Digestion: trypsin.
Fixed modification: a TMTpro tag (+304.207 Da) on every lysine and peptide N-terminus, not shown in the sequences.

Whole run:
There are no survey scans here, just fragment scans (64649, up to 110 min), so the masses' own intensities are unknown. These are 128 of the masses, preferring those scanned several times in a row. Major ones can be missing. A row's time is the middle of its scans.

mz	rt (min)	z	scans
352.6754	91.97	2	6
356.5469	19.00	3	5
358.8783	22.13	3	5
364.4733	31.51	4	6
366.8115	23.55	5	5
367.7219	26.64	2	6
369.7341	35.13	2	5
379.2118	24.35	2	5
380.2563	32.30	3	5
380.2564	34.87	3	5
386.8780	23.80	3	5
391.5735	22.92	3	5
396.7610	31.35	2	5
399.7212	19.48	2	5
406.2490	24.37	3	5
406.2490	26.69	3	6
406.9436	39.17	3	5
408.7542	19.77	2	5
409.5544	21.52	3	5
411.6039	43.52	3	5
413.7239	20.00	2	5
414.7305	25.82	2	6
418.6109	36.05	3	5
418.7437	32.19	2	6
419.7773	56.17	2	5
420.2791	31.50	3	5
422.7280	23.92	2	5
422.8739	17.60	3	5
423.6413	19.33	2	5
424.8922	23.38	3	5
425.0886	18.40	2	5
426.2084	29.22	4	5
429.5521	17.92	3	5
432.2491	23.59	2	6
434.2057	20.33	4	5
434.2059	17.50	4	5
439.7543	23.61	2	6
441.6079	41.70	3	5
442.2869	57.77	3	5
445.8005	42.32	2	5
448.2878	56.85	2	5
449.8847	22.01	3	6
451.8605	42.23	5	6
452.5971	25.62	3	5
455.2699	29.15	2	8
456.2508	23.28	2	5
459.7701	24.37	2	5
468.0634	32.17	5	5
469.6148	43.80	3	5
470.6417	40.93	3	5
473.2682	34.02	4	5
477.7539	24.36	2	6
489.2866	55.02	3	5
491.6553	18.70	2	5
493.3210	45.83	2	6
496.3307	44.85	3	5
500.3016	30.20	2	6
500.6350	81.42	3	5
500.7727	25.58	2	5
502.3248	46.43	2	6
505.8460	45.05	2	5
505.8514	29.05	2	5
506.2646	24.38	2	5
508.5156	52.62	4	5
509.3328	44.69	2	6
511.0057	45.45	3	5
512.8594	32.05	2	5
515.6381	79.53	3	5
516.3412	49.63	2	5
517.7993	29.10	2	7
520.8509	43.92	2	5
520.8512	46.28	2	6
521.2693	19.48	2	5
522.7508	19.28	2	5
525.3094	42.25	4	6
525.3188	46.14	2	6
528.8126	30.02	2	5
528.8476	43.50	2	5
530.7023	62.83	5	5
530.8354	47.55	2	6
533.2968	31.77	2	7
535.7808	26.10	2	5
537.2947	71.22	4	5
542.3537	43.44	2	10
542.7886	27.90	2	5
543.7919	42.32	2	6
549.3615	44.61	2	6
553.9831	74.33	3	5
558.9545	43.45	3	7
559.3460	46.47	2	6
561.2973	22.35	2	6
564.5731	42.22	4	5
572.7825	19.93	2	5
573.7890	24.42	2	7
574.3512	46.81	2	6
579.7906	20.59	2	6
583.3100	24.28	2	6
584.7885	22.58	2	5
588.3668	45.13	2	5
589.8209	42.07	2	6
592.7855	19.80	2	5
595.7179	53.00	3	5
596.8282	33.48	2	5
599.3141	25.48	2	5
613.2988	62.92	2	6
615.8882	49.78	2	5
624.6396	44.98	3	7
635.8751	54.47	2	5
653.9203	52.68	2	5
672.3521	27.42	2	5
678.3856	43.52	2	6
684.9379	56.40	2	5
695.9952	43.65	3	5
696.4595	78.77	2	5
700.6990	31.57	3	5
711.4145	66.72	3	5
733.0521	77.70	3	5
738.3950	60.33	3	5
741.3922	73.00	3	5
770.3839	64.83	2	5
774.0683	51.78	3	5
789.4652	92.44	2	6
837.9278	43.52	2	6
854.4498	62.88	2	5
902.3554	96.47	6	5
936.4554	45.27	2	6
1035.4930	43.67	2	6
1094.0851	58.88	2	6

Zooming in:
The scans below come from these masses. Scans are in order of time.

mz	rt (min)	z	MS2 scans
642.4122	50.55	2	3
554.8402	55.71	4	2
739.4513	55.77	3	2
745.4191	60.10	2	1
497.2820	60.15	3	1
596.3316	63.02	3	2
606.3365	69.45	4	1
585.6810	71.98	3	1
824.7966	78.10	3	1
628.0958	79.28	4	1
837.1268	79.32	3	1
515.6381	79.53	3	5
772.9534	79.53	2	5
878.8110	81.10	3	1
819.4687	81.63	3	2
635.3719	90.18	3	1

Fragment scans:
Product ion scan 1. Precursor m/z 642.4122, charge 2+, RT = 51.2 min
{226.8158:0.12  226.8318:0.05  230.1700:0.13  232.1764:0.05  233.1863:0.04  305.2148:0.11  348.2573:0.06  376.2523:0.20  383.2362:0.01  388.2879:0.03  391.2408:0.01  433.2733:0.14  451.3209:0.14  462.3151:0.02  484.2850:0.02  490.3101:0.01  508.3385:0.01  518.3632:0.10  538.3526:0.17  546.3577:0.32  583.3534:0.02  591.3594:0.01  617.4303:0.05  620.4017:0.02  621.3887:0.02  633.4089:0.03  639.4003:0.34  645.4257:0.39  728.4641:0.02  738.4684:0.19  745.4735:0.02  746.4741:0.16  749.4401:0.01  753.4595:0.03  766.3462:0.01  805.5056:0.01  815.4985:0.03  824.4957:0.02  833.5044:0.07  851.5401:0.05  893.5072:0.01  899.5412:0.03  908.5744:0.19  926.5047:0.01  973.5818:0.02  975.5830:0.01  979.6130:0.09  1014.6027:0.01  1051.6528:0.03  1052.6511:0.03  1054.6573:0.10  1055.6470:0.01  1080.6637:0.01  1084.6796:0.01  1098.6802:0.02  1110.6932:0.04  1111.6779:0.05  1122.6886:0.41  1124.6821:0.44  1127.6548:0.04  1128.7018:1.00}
Peptide matches:
  AGLVTSK - near certain, 99%
What each peak is:
- y_1, 451.3209
- y_2, 538.3526
- y_3, 639.4003
- y_4, 738.4684
- y_6, 908.5744
- b_1, 376.2523
- b_2, 433.2733
- b_3, 546.3577
- b_4, 645.4257
- b_5, 746.4741
- b_6, 833.5044
- y_3-H2O, 621.3887
- b_5-H2O, 728.4641
- b_6-H2O, 815.4985
- a_1, 348.2573
- a_3, 518.3632
- a_4, 617.4303
- a_6, 805.5056
- precursor-H2O^2+, 633.4089
- cleaved tag, 305.2148

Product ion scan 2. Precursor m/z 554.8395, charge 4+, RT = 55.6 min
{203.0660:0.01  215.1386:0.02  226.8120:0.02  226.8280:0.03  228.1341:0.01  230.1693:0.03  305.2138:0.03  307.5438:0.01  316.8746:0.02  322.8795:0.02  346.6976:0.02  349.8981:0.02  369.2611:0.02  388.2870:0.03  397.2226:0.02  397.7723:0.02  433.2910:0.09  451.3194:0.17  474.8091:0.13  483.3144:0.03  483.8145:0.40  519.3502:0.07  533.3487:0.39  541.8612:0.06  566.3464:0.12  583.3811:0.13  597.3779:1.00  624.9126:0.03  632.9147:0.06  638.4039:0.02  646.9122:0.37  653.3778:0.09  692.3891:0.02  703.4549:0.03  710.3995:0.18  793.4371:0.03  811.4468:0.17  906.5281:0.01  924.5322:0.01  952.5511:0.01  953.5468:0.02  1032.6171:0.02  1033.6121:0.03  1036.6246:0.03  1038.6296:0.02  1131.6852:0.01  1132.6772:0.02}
Peptide matches:
  KGATVQVITGSDK - near certain, 99%
What each peak is:
- y_1, 451.3194
- y_2, 566.3464
- y_3, 653.3778
- y_4, 710.3995
- y_5, 811.4468
- y_6, 924.5322
- b_1^2+, 369.2611
- b_2^2+, 397.7723
- b_3^2+, 433.2910
- b_4^2+, 483.8145
- b_5^2+, 533.3487
- b_6^2+, 597.3779
- b_7^2+, 646.9122
- b_8^2+, 703.4549
- y_4-H2O, 692.3891
- y_4-H2O^2+, 346.6976
- y_5-H2O, 793.4371
- y_5-H2O^2+, 397.2226
- y_6-H2O, 906.5281
- b_4-H2O^2+, 474.8091
- b_7-NH3^2+, 638.4039
- internal-SD, 203.0660
- internal-IT, 215.1386
- internal-VQ, 228.1341
- cleaved tag, 305.2138

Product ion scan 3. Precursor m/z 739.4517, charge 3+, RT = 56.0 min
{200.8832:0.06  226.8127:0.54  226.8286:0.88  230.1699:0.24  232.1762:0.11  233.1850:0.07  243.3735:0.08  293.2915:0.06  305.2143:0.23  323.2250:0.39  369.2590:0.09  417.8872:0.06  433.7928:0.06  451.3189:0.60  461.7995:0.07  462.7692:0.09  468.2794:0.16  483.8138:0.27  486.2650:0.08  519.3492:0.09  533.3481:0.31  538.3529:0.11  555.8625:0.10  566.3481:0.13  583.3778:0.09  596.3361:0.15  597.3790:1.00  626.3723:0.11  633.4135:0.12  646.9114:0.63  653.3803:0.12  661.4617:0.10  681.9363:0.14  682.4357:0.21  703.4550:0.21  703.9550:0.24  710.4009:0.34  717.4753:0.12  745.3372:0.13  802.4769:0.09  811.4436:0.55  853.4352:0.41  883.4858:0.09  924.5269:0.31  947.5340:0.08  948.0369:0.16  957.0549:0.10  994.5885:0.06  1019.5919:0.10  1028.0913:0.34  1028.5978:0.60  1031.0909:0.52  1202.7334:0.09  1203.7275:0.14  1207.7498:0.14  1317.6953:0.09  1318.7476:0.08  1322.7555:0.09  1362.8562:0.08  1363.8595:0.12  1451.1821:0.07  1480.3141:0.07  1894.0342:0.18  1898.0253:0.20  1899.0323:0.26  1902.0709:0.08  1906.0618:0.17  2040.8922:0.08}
The same neutral mass as scan 2, in a different charge state and at about the same time. The peaks in common include scan 2's b_7^2+, b_8^2+, y_1, y_2, y_3, y_4, y_5 and y_6.
Peptide matches:
  KGATVQVITGSDK - near certain, 99%
What each peak is:
- y_1, 451.3189
- y_2, 566.3481
- y_3, 653.3803
- y_4, 710.4009
- y_5, 811.4436
- y_6, 924.5269
- y_6^2+, 462.7692
- b_1^2+, 369.2590
- b_4^2+, 483.8138
- b_5^2+, 533.3481
- b_6^2+, 597.3790
- b_7^2+, 646.9114
- b_8^2+, 703.4550
- cleaved tag, 305.2143
- b_8^2+ M+1, 703.9550

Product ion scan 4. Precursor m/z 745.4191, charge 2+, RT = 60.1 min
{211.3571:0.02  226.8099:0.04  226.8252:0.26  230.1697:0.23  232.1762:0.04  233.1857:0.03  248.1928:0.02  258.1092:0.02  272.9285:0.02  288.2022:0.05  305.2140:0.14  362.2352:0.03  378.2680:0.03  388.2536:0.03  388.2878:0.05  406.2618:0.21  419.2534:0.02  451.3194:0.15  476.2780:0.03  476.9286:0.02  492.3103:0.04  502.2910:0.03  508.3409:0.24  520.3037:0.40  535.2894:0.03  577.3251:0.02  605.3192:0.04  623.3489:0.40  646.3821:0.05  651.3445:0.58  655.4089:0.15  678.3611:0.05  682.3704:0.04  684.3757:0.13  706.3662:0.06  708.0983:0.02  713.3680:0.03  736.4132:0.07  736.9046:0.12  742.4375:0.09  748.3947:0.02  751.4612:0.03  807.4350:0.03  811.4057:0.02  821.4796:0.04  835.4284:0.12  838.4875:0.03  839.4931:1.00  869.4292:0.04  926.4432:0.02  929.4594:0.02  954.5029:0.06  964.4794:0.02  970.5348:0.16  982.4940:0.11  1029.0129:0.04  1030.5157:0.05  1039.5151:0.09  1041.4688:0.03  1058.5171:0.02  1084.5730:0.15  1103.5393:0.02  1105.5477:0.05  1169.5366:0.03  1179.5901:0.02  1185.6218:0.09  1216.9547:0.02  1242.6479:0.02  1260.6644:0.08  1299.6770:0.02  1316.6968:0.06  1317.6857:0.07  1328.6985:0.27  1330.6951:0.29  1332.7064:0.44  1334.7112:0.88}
Peptide matches:
  TNMPSFGK - near certain, 99%
What each peak is:
- y_1, 451.3194
- y_2, 508.3409
- y_3, 655.4089
- y_4, 742.4375
- y_5, 839.4931
- y_6, 970.5348
- y_7, 1084.5730
- b_1, 406.2618
- b_2, 520.3037
- b_3, 651.3445
- b_4, 748.3947
- b_5, 835.4284
- b_6, 982.4940
- b_7, 1039.5151
- y_5-H2O, 821.4796
- b_2-H2O, 502.2910
- b_6-H2O, 964.4794
- a_1, 378.2680
- a_2, 492.3103
- a_3, 623.3489
- a_5, 807.4350
- a_6, 954.5029
- precursor-H2O^2+, 736.4132
- precursor-NH3^2+, 736.9046
- cleaved tag, 305.2140

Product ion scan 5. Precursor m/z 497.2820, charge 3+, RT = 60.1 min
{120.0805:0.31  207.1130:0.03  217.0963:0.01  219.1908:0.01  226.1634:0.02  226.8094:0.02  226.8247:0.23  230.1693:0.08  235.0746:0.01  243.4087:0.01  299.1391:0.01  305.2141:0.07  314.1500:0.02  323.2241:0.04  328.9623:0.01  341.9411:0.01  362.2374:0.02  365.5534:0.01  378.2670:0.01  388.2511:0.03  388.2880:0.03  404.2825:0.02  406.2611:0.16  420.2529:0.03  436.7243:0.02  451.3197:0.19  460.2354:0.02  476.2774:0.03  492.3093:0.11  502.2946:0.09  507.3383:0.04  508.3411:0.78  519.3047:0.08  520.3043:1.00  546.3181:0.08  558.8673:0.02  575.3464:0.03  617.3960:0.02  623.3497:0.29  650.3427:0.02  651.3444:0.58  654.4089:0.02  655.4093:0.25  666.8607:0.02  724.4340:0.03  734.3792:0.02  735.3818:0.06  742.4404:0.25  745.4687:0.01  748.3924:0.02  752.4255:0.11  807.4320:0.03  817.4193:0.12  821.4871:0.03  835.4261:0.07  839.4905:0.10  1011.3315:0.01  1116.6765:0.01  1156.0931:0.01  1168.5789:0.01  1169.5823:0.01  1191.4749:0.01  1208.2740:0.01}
The same neutral mass as scan 4, at another charge and at about the same time. Shared peaks include scan 4's b_3, b_4, b_5, y_1, y_2, y_3, y_4 and y_5.
Peptide matches:
  TNMPSFGK - near certain, 99%
What each peak is:
- y_1, 451.3197
- y_1^2+, 226.1634
- y_2, 508.3411
- y_3, 655.4093
- y_4, 742.4404
- y_5, 839.4905
- y_5^2+, 420.2529
- b_1, 406.2611
- b_2, 520.3043
- b_3, 651.3444
- b_4, 748.3924
- b_5, 835.4261
- y_4-H2O, 724.4340
- y_5-H2O, 821.4871
- b_2-H2O, 502.2946
- b_5-H2O, 817.4193
- a_1, 378.2670
- a_2, 492.3093
- a_3, 623.3497
- a_5, 807.4320
- imm F, 120.0805
- cleaved tag, 305.2141

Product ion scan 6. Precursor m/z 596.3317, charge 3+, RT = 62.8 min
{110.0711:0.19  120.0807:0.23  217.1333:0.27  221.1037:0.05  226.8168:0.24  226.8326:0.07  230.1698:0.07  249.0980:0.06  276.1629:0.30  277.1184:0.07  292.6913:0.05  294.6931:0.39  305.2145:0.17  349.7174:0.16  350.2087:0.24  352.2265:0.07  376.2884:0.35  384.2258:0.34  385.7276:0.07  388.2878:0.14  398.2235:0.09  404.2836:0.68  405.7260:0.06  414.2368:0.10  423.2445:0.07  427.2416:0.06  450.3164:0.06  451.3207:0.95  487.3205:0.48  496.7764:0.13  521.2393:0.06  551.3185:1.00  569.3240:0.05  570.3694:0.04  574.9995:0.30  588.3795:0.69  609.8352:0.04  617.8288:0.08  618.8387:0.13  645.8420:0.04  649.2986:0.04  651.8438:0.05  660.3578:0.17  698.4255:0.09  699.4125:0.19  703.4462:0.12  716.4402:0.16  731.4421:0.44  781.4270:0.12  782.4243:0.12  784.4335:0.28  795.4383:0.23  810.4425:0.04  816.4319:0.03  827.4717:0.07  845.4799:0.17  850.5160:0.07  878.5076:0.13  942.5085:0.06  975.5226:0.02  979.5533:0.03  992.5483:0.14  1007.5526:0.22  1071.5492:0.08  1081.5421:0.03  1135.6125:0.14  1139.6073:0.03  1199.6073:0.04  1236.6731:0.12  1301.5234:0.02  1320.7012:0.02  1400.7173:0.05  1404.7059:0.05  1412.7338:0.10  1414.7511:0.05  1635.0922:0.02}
Peptide matches:
  VM[+15.9949]PFFEQHK - near certain, 99%
What each peak is:
- y_1, 451.3207
- y_2, 588.3795
- y_2^2+, 294.6931
- y_3, 716.4402
- y_4, 845.4799
- y_4^2+, 423.2445
- y_5, 992.5483
- y_5^2+, 496.7764
- y_6, 1139.6073
- y_7, 1236.6731
- y_7^2+, 618.8387
- b_1, 404.2836
- b_2, 551.3185
- b_4, 795.4383
- b_5, 942.5085
- b_6, 1071.5492
- b_7, 1199.6073
- y_2-H2O, 570.3694
- y_3-H2O, 698.4255
- y_3-NH3, 699.4125
- y_3-NH3^2+, 350.2087
- y_4-H2O, 827.4717
- y_4-H2O^2+, 414.2368
- y_5-NH3, 975.5226
- y_7-H2O^2+, 609.8352
- b_2-CH4SO, 487.3205
- b_4-CH4SO, 731.4421
- b_5-CH4SO, 878.5076
- b_6-CH4SO, 1007.5526
- b_7-CH4SO, 1135.6125
- a_1, 376.2884
- precursor-CH4SO^3+, 574.9995
- internal-FE, 277.1184
- internal-PFFE, 521.2393
- internal-PFFEQ, 649.2986
- imm H, 110.0711
- imm F, 120.0807
- cleaved tag, 305.2145

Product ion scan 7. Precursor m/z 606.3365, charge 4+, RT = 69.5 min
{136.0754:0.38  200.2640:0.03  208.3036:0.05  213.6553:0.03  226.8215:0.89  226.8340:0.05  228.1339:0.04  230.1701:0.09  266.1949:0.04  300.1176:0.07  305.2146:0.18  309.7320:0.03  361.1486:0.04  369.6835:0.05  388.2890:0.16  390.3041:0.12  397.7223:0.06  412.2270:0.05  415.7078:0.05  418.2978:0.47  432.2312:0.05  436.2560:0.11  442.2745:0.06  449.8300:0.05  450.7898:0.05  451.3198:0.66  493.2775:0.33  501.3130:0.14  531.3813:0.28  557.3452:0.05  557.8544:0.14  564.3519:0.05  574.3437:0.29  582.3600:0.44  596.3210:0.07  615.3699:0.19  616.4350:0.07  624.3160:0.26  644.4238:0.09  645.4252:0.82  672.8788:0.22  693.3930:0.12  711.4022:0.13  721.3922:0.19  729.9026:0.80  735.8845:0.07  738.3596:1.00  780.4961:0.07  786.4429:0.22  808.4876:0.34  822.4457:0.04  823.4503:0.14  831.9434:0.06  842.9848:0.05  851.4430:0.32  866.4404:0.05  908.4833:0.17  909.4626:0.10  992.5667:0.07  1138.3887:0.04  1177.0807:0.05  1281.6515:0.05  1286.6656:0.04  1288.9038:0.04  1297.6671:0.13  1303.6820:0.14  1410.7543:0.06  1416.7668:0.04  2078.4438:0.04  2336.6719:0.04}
Peptide matches:
  MGMNIINDDITGRVHK - near certain, 99%
What each peak is:
- y_1, 451.3198
- y_5^2+, 450.7898
- y_6^2+, 501.3130
- y_7^2+, 557.8544
- y_8^2+, 615.3699
- y_9^2+, 672.8788
- y_10^2+, 729.9026
- y_11^2+, 786.4429
- y_12^2+, 842.9848
- b_1, 436.2560
- b_2, 493.2775
- b_3, 624.3160
- b_4, 738.3596
- b_5, 851.4430
- y_5-NH3^2+, 442.2745
- y_10-NH3^2+, 721.3922
- b_14-NH3^2+, 909.4626
- a_3, 596.3210
- a_5, 823.4503
- internal-NI, 228.1339
- cleaved tag, 305.2146

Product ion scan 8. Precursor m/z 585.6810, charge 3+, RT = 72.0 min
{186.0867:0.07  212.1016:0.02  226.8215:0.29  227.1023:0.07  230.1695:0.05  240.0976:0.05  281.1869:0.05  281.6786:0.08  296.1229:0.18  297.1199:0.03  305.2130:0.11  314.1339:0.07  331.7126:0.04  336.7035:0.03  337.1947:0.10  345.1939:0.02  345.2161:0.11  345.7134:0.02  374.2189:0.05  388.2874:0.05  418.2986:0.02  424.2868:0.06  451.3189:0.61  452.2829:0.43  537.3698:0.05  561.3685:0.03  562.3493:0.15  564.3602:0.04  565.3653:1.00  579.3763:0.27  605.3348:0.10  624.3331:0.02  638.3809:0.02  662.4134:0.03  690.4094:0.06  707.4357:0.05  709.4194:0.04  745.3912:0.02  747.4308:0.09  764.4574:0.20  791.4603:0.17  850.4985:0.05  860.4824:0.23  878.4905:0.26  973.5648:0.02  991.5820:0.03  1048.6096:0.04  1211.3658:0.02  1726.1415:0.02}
Peptide matches:
  FLPESIGQQK - near certain, 99%
What each peak is:
- y_1, 451.3189
- y_2, 579.3763
- y_3, 707.4357
- y_4, 764.4574
- b_1, 452.2829
- b_2, 565.3653
- b_3, 662.4134
- b_4, 791.4603
- b_5, 878.4905
- b_6, 991.5820
- y_2-H2O, 561.3685
- y_2-NH3, 562.3493
- y_2-NH3^2+, 281.6786
- y_3-NH3, 690.4094
- y_4-NH3, 747.4308
- y_4-NH3^2+, 374.2189
- b_5-H2O, 860.4824
- b_6-H2O, 973.5648
- a_1, 424.2868
- a_2, 537.3698
- a_5, 850.4985
- internal-GQ, 186.0867
- internal-PE, 227.1023
- internal-PES-H2O, 296.1229
- internal-PES, 314.1339
- cleaved tag, 305.2130

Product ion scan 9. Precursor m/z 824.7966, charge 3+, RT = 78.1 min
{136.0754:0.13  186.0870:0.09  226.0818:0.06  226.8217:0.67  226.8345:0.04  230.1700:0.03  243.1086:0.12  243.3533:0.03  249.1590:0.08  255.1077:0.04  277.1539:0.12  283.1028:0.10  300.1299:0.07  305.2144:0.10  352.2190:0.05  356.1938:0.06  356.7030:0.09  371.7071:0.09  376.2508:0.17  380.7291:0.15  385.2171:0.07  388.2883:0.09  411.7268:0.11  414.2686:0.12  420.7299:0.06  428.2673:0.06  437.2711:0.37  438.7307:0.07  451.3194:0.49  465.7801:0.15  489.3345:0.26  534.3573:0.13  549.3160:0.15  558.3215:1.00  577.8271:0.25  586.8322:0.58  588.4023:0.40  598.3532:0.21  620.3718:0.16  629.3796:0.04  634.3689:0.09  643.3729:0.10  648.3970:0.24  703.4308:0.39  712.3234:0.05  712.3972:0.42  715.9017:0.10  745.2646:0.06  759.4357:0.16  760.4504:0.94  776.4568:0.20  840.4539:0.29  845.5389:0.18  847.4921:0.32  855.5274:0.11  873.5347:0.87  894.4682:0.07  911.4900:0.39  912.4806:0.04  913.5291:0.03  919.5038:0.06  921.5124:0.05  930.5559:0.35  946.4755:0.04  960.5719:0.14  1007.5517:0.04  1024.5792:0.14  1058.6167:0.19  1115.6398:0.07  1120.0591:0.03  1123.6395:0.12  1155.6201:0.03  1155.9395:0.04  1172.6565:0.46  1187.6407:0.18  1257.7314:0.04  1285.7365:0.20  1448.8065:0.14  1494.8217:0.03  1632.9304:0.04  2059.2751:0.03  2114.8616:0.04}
Peptide matches:
  ALVDGIGQGGIYLAQNM[+15.9949]K - near certain, 99%
What each peak is:
- y_1, 451.3194
- y_2, 598.3532
- y_3, 712.3972
- y_3^2+, 356.7030
- y_4, 840.4539
- y_4^2+, 420.7299
- y_5, 911.4900
- y_6, 1024.5792
- y_7, 1187.6407
- b_1, 376.2508
- b_2, 489.3345
- b_3, 588.4023
- b_4, 703.4308
- b_5, 760.4504
- b_6, 873.5347
- b_7, 930.5559
- b_8, 1058.6167
- b_9, 1115.6398
- b_10, 1172.6565
- b_11, 1285.7365
- b_12, 1448.8065
- b_14, 1632.9304
- y_2-CH4SO, 534.3573
- y_3-CH4SO, 648.3970
- y_4-CH4SO, 776.4568
- y_5-CH4SO, 847.4921
- y_5-NH3, 894.4682
- y_6-CH4SO, 960.5719
- y_6-NH3, 1007.5517
- y_7-CH4SO, 1123.6395
- b_6-H2O, 855.5274
- b_10-NH3, 1155.6201
- a_6, 845.5389
- internal-GQ, 186.0870
- internal-QN, 243.1086
- internal-IY-CO, 249.1590
- internal-IY, 277.1539
- internal-GQGG, 300.1299
- internal-GIGQ, 356.1938
- imm Y, 136.0754
- cleaved tag, 305.2144

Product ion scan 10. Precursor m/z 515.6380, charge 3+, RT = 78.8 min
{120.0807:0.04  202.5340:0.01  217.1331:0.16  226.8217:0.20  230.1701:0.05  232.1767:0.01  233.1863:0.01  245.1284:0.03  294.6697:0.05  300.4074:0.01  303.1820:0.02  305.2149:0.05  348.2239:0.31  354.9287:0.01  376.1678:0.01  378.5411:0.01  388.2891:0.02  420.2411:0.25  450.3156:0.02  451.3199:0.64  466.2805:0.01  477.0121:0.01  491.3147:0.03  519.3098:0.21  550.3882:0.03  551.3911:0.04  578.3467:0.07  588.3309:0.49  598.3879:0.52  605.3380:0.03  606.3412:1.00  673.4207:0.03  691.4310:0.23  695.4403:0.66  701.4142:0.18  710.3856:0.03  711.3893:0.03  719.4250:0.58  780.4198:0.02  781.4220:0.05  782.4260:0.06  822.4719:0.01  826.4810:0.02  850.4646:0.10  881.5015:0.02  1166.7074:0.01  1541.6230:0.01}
Peptide matches:
  DVSIMPFK - near certain, 99%
What each peak is:
- y_1, 451.3199
- y_2, 598.3879
- y_3, 695.4403
- y_3^2+, 348.2239
- y_4, 826.4810
- b_1, 420.2411
- b_2, 519.3098
- b_3, 606.3412
- b_4, 719.4250
- b_5, 850.4646
- b_3-H2O, 588.3309
- b_4-H2O, 701.4142
- a_2, 491.3147
- a_3, 578.3467
- a_4, 691.4310
- a_5, 822.4719
- internal-PF-CO, 217.1331
- internal-PF, 245.1284
- internal-MPF, 376.1678
- imm F, 120.0807
- cleaved tag, 305.2149

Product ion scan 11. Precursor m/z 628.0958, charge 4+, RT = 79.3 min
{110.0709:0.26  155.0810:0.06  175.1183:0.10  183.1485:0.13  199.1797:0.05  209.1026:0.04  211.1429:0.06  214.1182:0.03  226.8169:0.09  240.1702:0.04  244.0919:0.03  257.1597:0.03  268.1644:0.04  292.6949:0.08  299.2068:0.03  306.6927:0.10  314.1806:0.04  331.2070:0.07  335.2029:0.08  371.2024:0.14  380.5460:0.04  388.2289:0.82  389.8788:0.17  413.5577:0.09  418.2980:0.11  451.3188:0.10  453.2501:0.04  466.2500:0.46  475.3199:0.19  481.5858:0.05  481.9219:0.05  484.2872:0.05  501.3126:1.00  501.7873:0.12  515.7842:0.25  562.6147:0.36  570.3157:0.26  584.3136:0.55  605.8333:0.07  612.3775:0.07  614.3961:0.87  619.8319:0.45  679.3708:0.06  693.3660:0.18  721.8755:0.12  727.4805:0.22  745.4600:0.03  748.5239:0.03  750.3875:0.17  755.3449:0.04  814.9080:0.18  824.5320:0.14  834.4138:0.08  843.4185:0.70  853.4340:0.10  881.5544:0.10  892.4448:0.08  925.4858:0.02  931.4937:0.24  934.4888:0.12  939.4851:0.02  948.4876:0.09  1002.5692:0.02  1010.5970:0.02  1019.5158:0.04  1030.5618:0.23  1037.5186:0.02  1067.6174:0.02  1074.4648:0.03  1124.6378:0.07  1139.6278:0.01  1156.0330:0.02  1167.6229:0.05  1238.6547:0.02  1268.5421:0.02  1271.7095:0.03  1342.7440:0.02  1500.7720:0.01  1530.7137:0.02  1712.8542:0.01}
Peptide matches:
  IGHGFDVHAFGGEGPIIIGGVR - near certain, 99%
What each peak is:
- y_1, 175.1183
- y_3, 331.2070
- y_4, 388.2289
- y_5, 501.3126
- y_6, 614.3961
- y_7, 727.4805
- y_8, 824.5320
- y_9, 881.5544
- y_10, 1010.5970
- y_11, 1067.6174
- y_12, 1124.6378
- y_13, 1271.7095
- y_14, 1342.7440
- b_1, 418.2980
- b_2, 475.3199
- b_3, 612.3775
- b_3^2+, 306.6927
- b_4^2+, 335.2029
- b_6, 931.4937
- b_6^2+, 466.2500
- b_7, 1030.5618
- b_7^2+, 515.7842
- b_8, 1167.6229
- b_8^2+, 584.3136
- b_8^3+, 389.8788
- b_9, 1238.6547
- b_9^2+, 619.8319
- b_9^3+, 413.5577
- b_10^2+, 693.3660
- b_11^2+, 721.8755
- b_11^3+, 481.5858
- b_12^2+, 750.3875
- b_13^2+, 814.9080
- b_14^2+, 843.4185
- b_14^3+, 562.6147
- b_16^2+, 948.4876
- y_2-NH3, 257.1597
- y_3-NH3, 314.1806
- y_4-NH3, 371.2024
- y_5-NH3, 484.2872
- b_14-H2O^2+, 834.4138
- b_16-H2O^2+, 939.4851
- a_7, 1002.5692
- a_8, 1139.6278
- internal-GP, 155.0810
- internal-PI-CO, 183.1485
- internal-HA, 209.1026
- internal-PI, 211.1429
- internal-GGV, 214.1182
- internal-GGE, 244.0919
- internal-GPI, 268.1644
- imm H, 110.0709
- b_11^3+ M+1, 481.9219

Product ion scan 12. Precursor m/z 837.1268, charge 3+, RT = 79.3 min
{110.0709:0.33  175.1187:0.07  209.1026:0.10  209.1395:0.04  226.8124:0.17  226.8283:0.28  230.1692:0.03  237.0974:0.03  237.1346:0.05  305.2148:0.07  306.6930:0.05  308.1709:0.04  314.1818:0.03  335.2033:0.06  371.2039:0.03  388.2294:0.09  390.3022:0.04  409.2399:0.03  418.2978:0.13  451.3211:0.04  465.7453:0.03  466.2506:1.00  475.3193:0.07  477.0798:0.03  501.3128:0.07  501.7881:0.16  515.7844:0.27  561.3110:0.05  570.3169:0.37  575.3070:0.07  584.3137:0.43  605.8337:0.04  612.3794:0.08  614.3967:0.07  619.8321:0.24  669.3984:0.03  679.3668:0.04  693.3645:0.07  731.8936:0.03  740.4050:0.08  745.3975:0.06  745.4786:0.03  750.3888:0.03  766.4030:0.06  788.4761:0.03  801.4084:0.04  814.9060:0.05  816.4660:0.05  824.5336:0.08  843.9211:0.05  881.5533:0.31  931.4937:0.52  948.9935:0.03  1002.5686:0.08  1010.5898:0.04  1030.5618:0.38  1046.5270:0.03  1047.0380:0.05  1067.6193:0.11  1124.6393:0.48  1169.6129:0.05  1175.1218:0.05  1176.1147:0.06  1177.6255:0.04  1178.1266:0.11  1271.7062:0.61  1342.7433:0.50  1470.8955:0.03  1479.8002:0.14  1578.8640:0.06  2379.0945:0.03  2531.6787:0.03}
Same neutral mass as scan 11, in a different charge state and at about the same time. The peaks in common include scan 11's y_6, y_8, y_9, y_10, y_11, y_12, y_13 and y_14.
Peptide matches:
  IGHGFDVHAFGGEGPIIIGGVR - near certain, 99%
What each peak is:
- y_1, 175.1187
- y_4, 388.2294
- y_5, 501.3128
- y_6, 614.3967
- y_8, 824.5336
- y_9, 881.5533
- y_10, 1010.5898
- y_11, 1067.6193
- y_12, 1124.6393
- y_13, 1271.7062
- y_14, 1342.7433
- y_15, 1479.8002
- y_15^2+, 740.4050
- y_16, 1578.8640
- b_1, 418.2978
- b_2, 475.3193
- b_3, 612.3794
- b_3^2+, 306.6930
- b_4, 669.3984
- b_4^2+, 335.2033
- b_5, 816.4660
- b_6, 931.4937
- b_6^2+, 466.2506
- b_7, 1030.5618
- b_7^2+, 515.7844
- b_8^2+, 584.3137
- b_9^2+, 619.8321
- b_10^2+, 693.3645
- b_12^2+, 750.3888
- b_13^2+, 814.9060
- y_3-NH3, 314.1818
- y_4-NH3, 371.2039
- y_15-NH3^2+, 731.8936
- b_8-H2O^2+, 575.3070
- a_1, 390.3022
- a_5, 788.4761
- a_7, 1002.5686
- internal-HA, 209.1026
- internal-VH-CO, 209.1395
- internal-VH, 237.1346
- internal-VHA, 308.1709
- imm H, 110.0709
- cleaved tag, 305.2148

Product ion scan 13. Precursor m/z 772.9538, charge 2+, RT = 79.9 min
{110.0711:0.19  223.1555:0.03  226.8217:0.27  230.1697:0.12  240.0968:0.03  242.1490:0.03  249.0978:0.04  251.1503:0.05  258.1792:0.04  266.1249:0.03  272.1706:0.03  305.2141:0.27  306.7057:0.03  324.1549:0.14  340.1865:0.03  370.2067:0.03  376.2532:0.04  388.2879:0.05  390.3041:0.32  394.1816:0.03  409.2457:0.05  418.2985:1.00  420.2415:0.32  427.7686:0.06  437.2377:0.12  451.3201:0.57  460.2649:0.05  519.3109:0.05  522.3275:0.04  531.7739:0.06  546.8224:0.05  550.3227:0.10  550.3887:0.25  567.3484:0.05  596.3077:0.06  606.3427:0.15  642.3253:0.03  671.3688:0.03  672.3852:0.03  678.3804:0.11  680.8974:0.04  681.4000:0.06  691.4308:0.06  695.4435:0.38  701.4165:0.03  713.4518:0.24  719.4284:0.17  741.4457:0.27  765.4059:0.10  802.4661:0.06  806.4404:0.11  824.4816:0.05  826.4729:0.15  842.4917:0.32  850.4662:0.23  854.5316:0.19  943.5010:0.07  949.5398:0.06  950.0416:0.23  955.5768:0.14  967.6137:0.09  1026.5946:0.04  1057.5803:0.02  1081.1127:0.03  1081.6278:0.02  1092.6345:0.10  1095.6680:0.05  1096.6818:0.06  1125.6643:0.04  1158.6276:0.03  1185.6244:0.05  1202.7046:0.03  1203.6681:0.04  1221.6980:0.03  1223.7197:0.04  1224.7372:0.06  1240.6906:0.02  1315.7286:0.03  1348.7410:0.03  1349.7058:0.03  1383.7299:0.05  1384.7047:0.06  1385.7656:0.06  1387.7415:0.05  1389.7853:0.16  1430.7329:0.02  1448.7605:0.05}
The same neutral mass as scan 10, in a different charge state. Shared peaks include that scan's b_1, b_2, b_3, b_4, b_5, y_1, y_3 and y_4.
Peptide matches:
  DVSIMPFK - near certain, 99%
What each peak is:
- y_1, 451.3201
- y_3, 695.4435
- y_4, 826.4729
- y_6, 1026.5946
- y_7, 1125.6643
- b_1, 420.2415
- b_2, 519.3109
- b_3, 606.3427
- b_4, 719.4284
- b_5, 850.4662
- b_4-H2O, 701.4165
- a_4, 691.4308
- cleaved tag, 305.2141
Probably mixed in: IPPELLQQHLEYVK/3 at m/z 772.46, with y_2 550.3887, y_3 713.4518, b_4 741.4457, y_4 842.4917, b_5 854.5316, y_5 955.5768, b_6 967.6137, y_6 1092.6345, b_7 1095.6680

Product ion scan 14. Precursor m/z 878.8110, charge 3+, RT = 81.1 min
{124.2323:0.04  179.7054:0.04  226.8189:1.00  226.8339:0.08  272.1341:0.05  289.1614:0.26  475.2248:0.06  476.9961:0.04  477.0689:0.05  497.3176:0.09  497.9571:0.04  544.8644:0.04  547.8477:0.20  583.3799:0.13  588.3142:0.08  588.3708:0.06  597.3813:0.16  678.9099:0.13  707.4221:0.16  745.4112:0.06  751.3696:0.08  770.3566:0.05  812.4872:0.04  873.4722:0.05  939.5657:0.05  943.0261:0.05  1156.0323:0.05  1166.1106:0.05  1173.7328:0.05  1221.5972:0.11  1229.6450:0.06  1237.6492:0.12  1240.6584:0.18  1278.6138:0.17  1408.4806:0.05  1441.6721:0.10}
Peptide matches:
  KQQTVYGPLMEYIADNR - near certain, 99%
What each peak is:
- y_2, 289.1614
- y_4, 475.2248
- y_5, 588.3142
- y_6, 751.3696
- y_10, 1221.5972
- y_11, 1278.6138
- y_12, 1441.6721
- b_3^2+, 497.3176
- b_4^2+, 547.8477
- b_5^2+, 597.3813
- b_6^2+, 678.9099
- b_7^2+, 707.4221
- b_9^2+, 812.4872
- y_2-NH3, 272.1341
- b_5-H2O^2+, 588.3708

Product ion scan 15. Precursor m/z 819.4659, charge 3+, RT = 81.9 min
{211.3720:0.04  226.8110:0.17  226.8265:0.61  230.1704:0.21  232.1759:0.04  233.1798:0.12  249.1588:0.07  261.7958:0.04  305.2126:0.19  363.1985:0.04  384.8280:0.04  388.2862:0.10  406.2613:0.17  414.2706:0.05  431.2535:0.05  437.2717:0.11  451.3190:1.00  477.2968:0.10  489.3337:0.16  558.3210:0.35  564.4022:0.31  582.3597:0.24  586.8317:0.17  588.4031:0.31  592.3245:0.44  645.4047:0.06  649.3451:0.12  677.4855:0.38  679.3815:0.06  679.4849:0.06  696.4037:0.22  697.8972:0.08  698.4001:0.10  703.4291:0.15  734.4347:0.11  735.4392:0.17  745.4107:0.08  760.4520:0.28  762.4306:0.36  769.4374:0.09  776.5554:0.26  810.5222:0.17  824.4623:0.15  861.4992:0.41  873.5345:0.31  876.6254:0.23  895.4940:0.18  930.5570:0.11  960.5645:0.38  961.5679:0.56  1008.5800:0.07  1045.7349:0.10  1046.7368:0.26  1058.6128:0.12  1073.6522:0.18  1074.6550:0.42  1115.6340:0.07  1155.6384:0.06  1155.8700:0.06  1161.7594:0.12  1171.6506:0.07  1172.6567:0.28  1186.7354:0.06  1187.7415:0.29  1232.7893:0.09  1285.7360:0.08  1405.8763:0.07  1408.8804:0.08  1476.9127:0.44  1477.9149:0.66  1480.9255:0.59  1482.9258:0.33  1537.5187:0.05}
Relative to scan 9, this peptide measures about 15.99 Da lighter. Shared peaks include scan 9's b_5, b_6, b_7, b_8, b_9, b_10, b_11 and y_1. Shifted by that mass: that scan's y_2 to 582.3597, y_3 to 696.4037, y_4 to 824.4623, y_5 to 895.4940, y_6 to 1008.5800.
Peptide matches:
  ALVDGIGQGGIYLAQNMK - near certain, 99%
What each peak is:
- y_1, 451.3190
- y_2, 582.3597
- y_3, 696.4037
- y_4, 824.4623
- y_5, 895.4940
- y_6, 1008.5800
- y_7, 1171.6506
- b_2, 489.3337
- b_3, 588.4031
- b_4, 703.4291
- b_5, 760.4520
- b_6, 873.5345
- b_7, 930.5570
- b_8, 1058.6128
- b_9, 1115.6340
- b_10, 1172.6567
- b_11, 1285.7360
- y_3-NH3, 679.3815
- b_10-NH3, 1155.6384
- cleaved tag, 305.2126

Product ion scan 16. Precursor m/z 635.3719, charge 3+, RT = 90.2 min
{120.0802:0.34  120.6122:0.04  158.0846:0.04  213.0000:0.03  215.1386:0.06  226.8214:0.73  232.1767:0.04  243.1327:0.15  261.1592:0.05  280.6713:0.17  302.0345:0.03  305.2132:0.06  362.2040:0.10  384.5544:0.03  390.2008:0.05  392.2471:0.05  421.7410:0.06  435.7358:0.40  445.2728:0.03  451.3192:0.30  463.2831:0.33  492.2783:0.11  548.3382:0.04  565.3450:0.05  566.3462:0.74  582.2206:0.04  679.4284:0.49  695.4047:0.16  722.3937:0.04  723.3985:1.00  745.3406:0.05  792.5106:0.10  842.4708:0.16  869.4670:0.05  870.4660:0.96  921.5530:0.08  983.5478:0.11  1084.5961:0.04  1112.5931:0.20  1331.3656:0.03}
Peptide matches:
  SAPYFLEILDK - near certain, 99%
What each peak is:
- y_1, 451.3192
- y_2, 566.3462
- y_3, 679.4284
- y_4, 792.5106
- y_5, 921.5530
- b_1, 392.2471
- b_2, 463.2831
- b_4, 723.3985
- b_5, 870.4660
- b_6, 983.5478
- b_7, 1112.5931
- y_2-H2O, 548.3382
- b_2-H2O, 445.2728
- a_4, 695.4047
- a_5, 842.4708
- a_7, 1084.5961
- internal-LE-CO, 215.1386
- internal-LE, 243.1327
- internal-FL, 261.1592
- internal-FLE, 390.2008
- imm F, 120.0802
- cleaved tag, 305.2132

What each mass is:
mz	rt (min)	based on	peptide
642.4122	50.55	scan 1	AGLVTSK
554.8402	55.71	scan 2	KGATVQVITGSDK
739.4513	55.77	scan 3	KGATVQVITGSDK
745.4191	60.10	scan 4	TNMPSFGK
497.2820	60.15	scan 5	TNMPSFGK
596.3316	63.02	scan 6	VM[+15.9949]PFFEQHK
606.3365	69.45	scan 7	MGMNIINDDITGRVHK
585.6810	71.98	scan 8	FLPESIGQQK
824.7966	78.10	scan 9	ALVDGIGQGGIYLAQNM[+15.9949]K
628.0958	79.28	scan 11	IGHGFDVHAFGGEGPIIIGGVR
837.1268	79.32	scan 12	IGHGFDVHAFGGEGPIIIGGVR
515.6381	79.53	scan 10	DVSIMPFK
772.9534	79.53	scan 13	DVSIMPFK
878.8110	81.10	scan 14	KQQTVYGPLMEYIADNR
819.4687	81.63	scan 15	ALVDGIGQGGIYLAQNMK
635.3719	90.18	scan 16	SAPYFLEILDK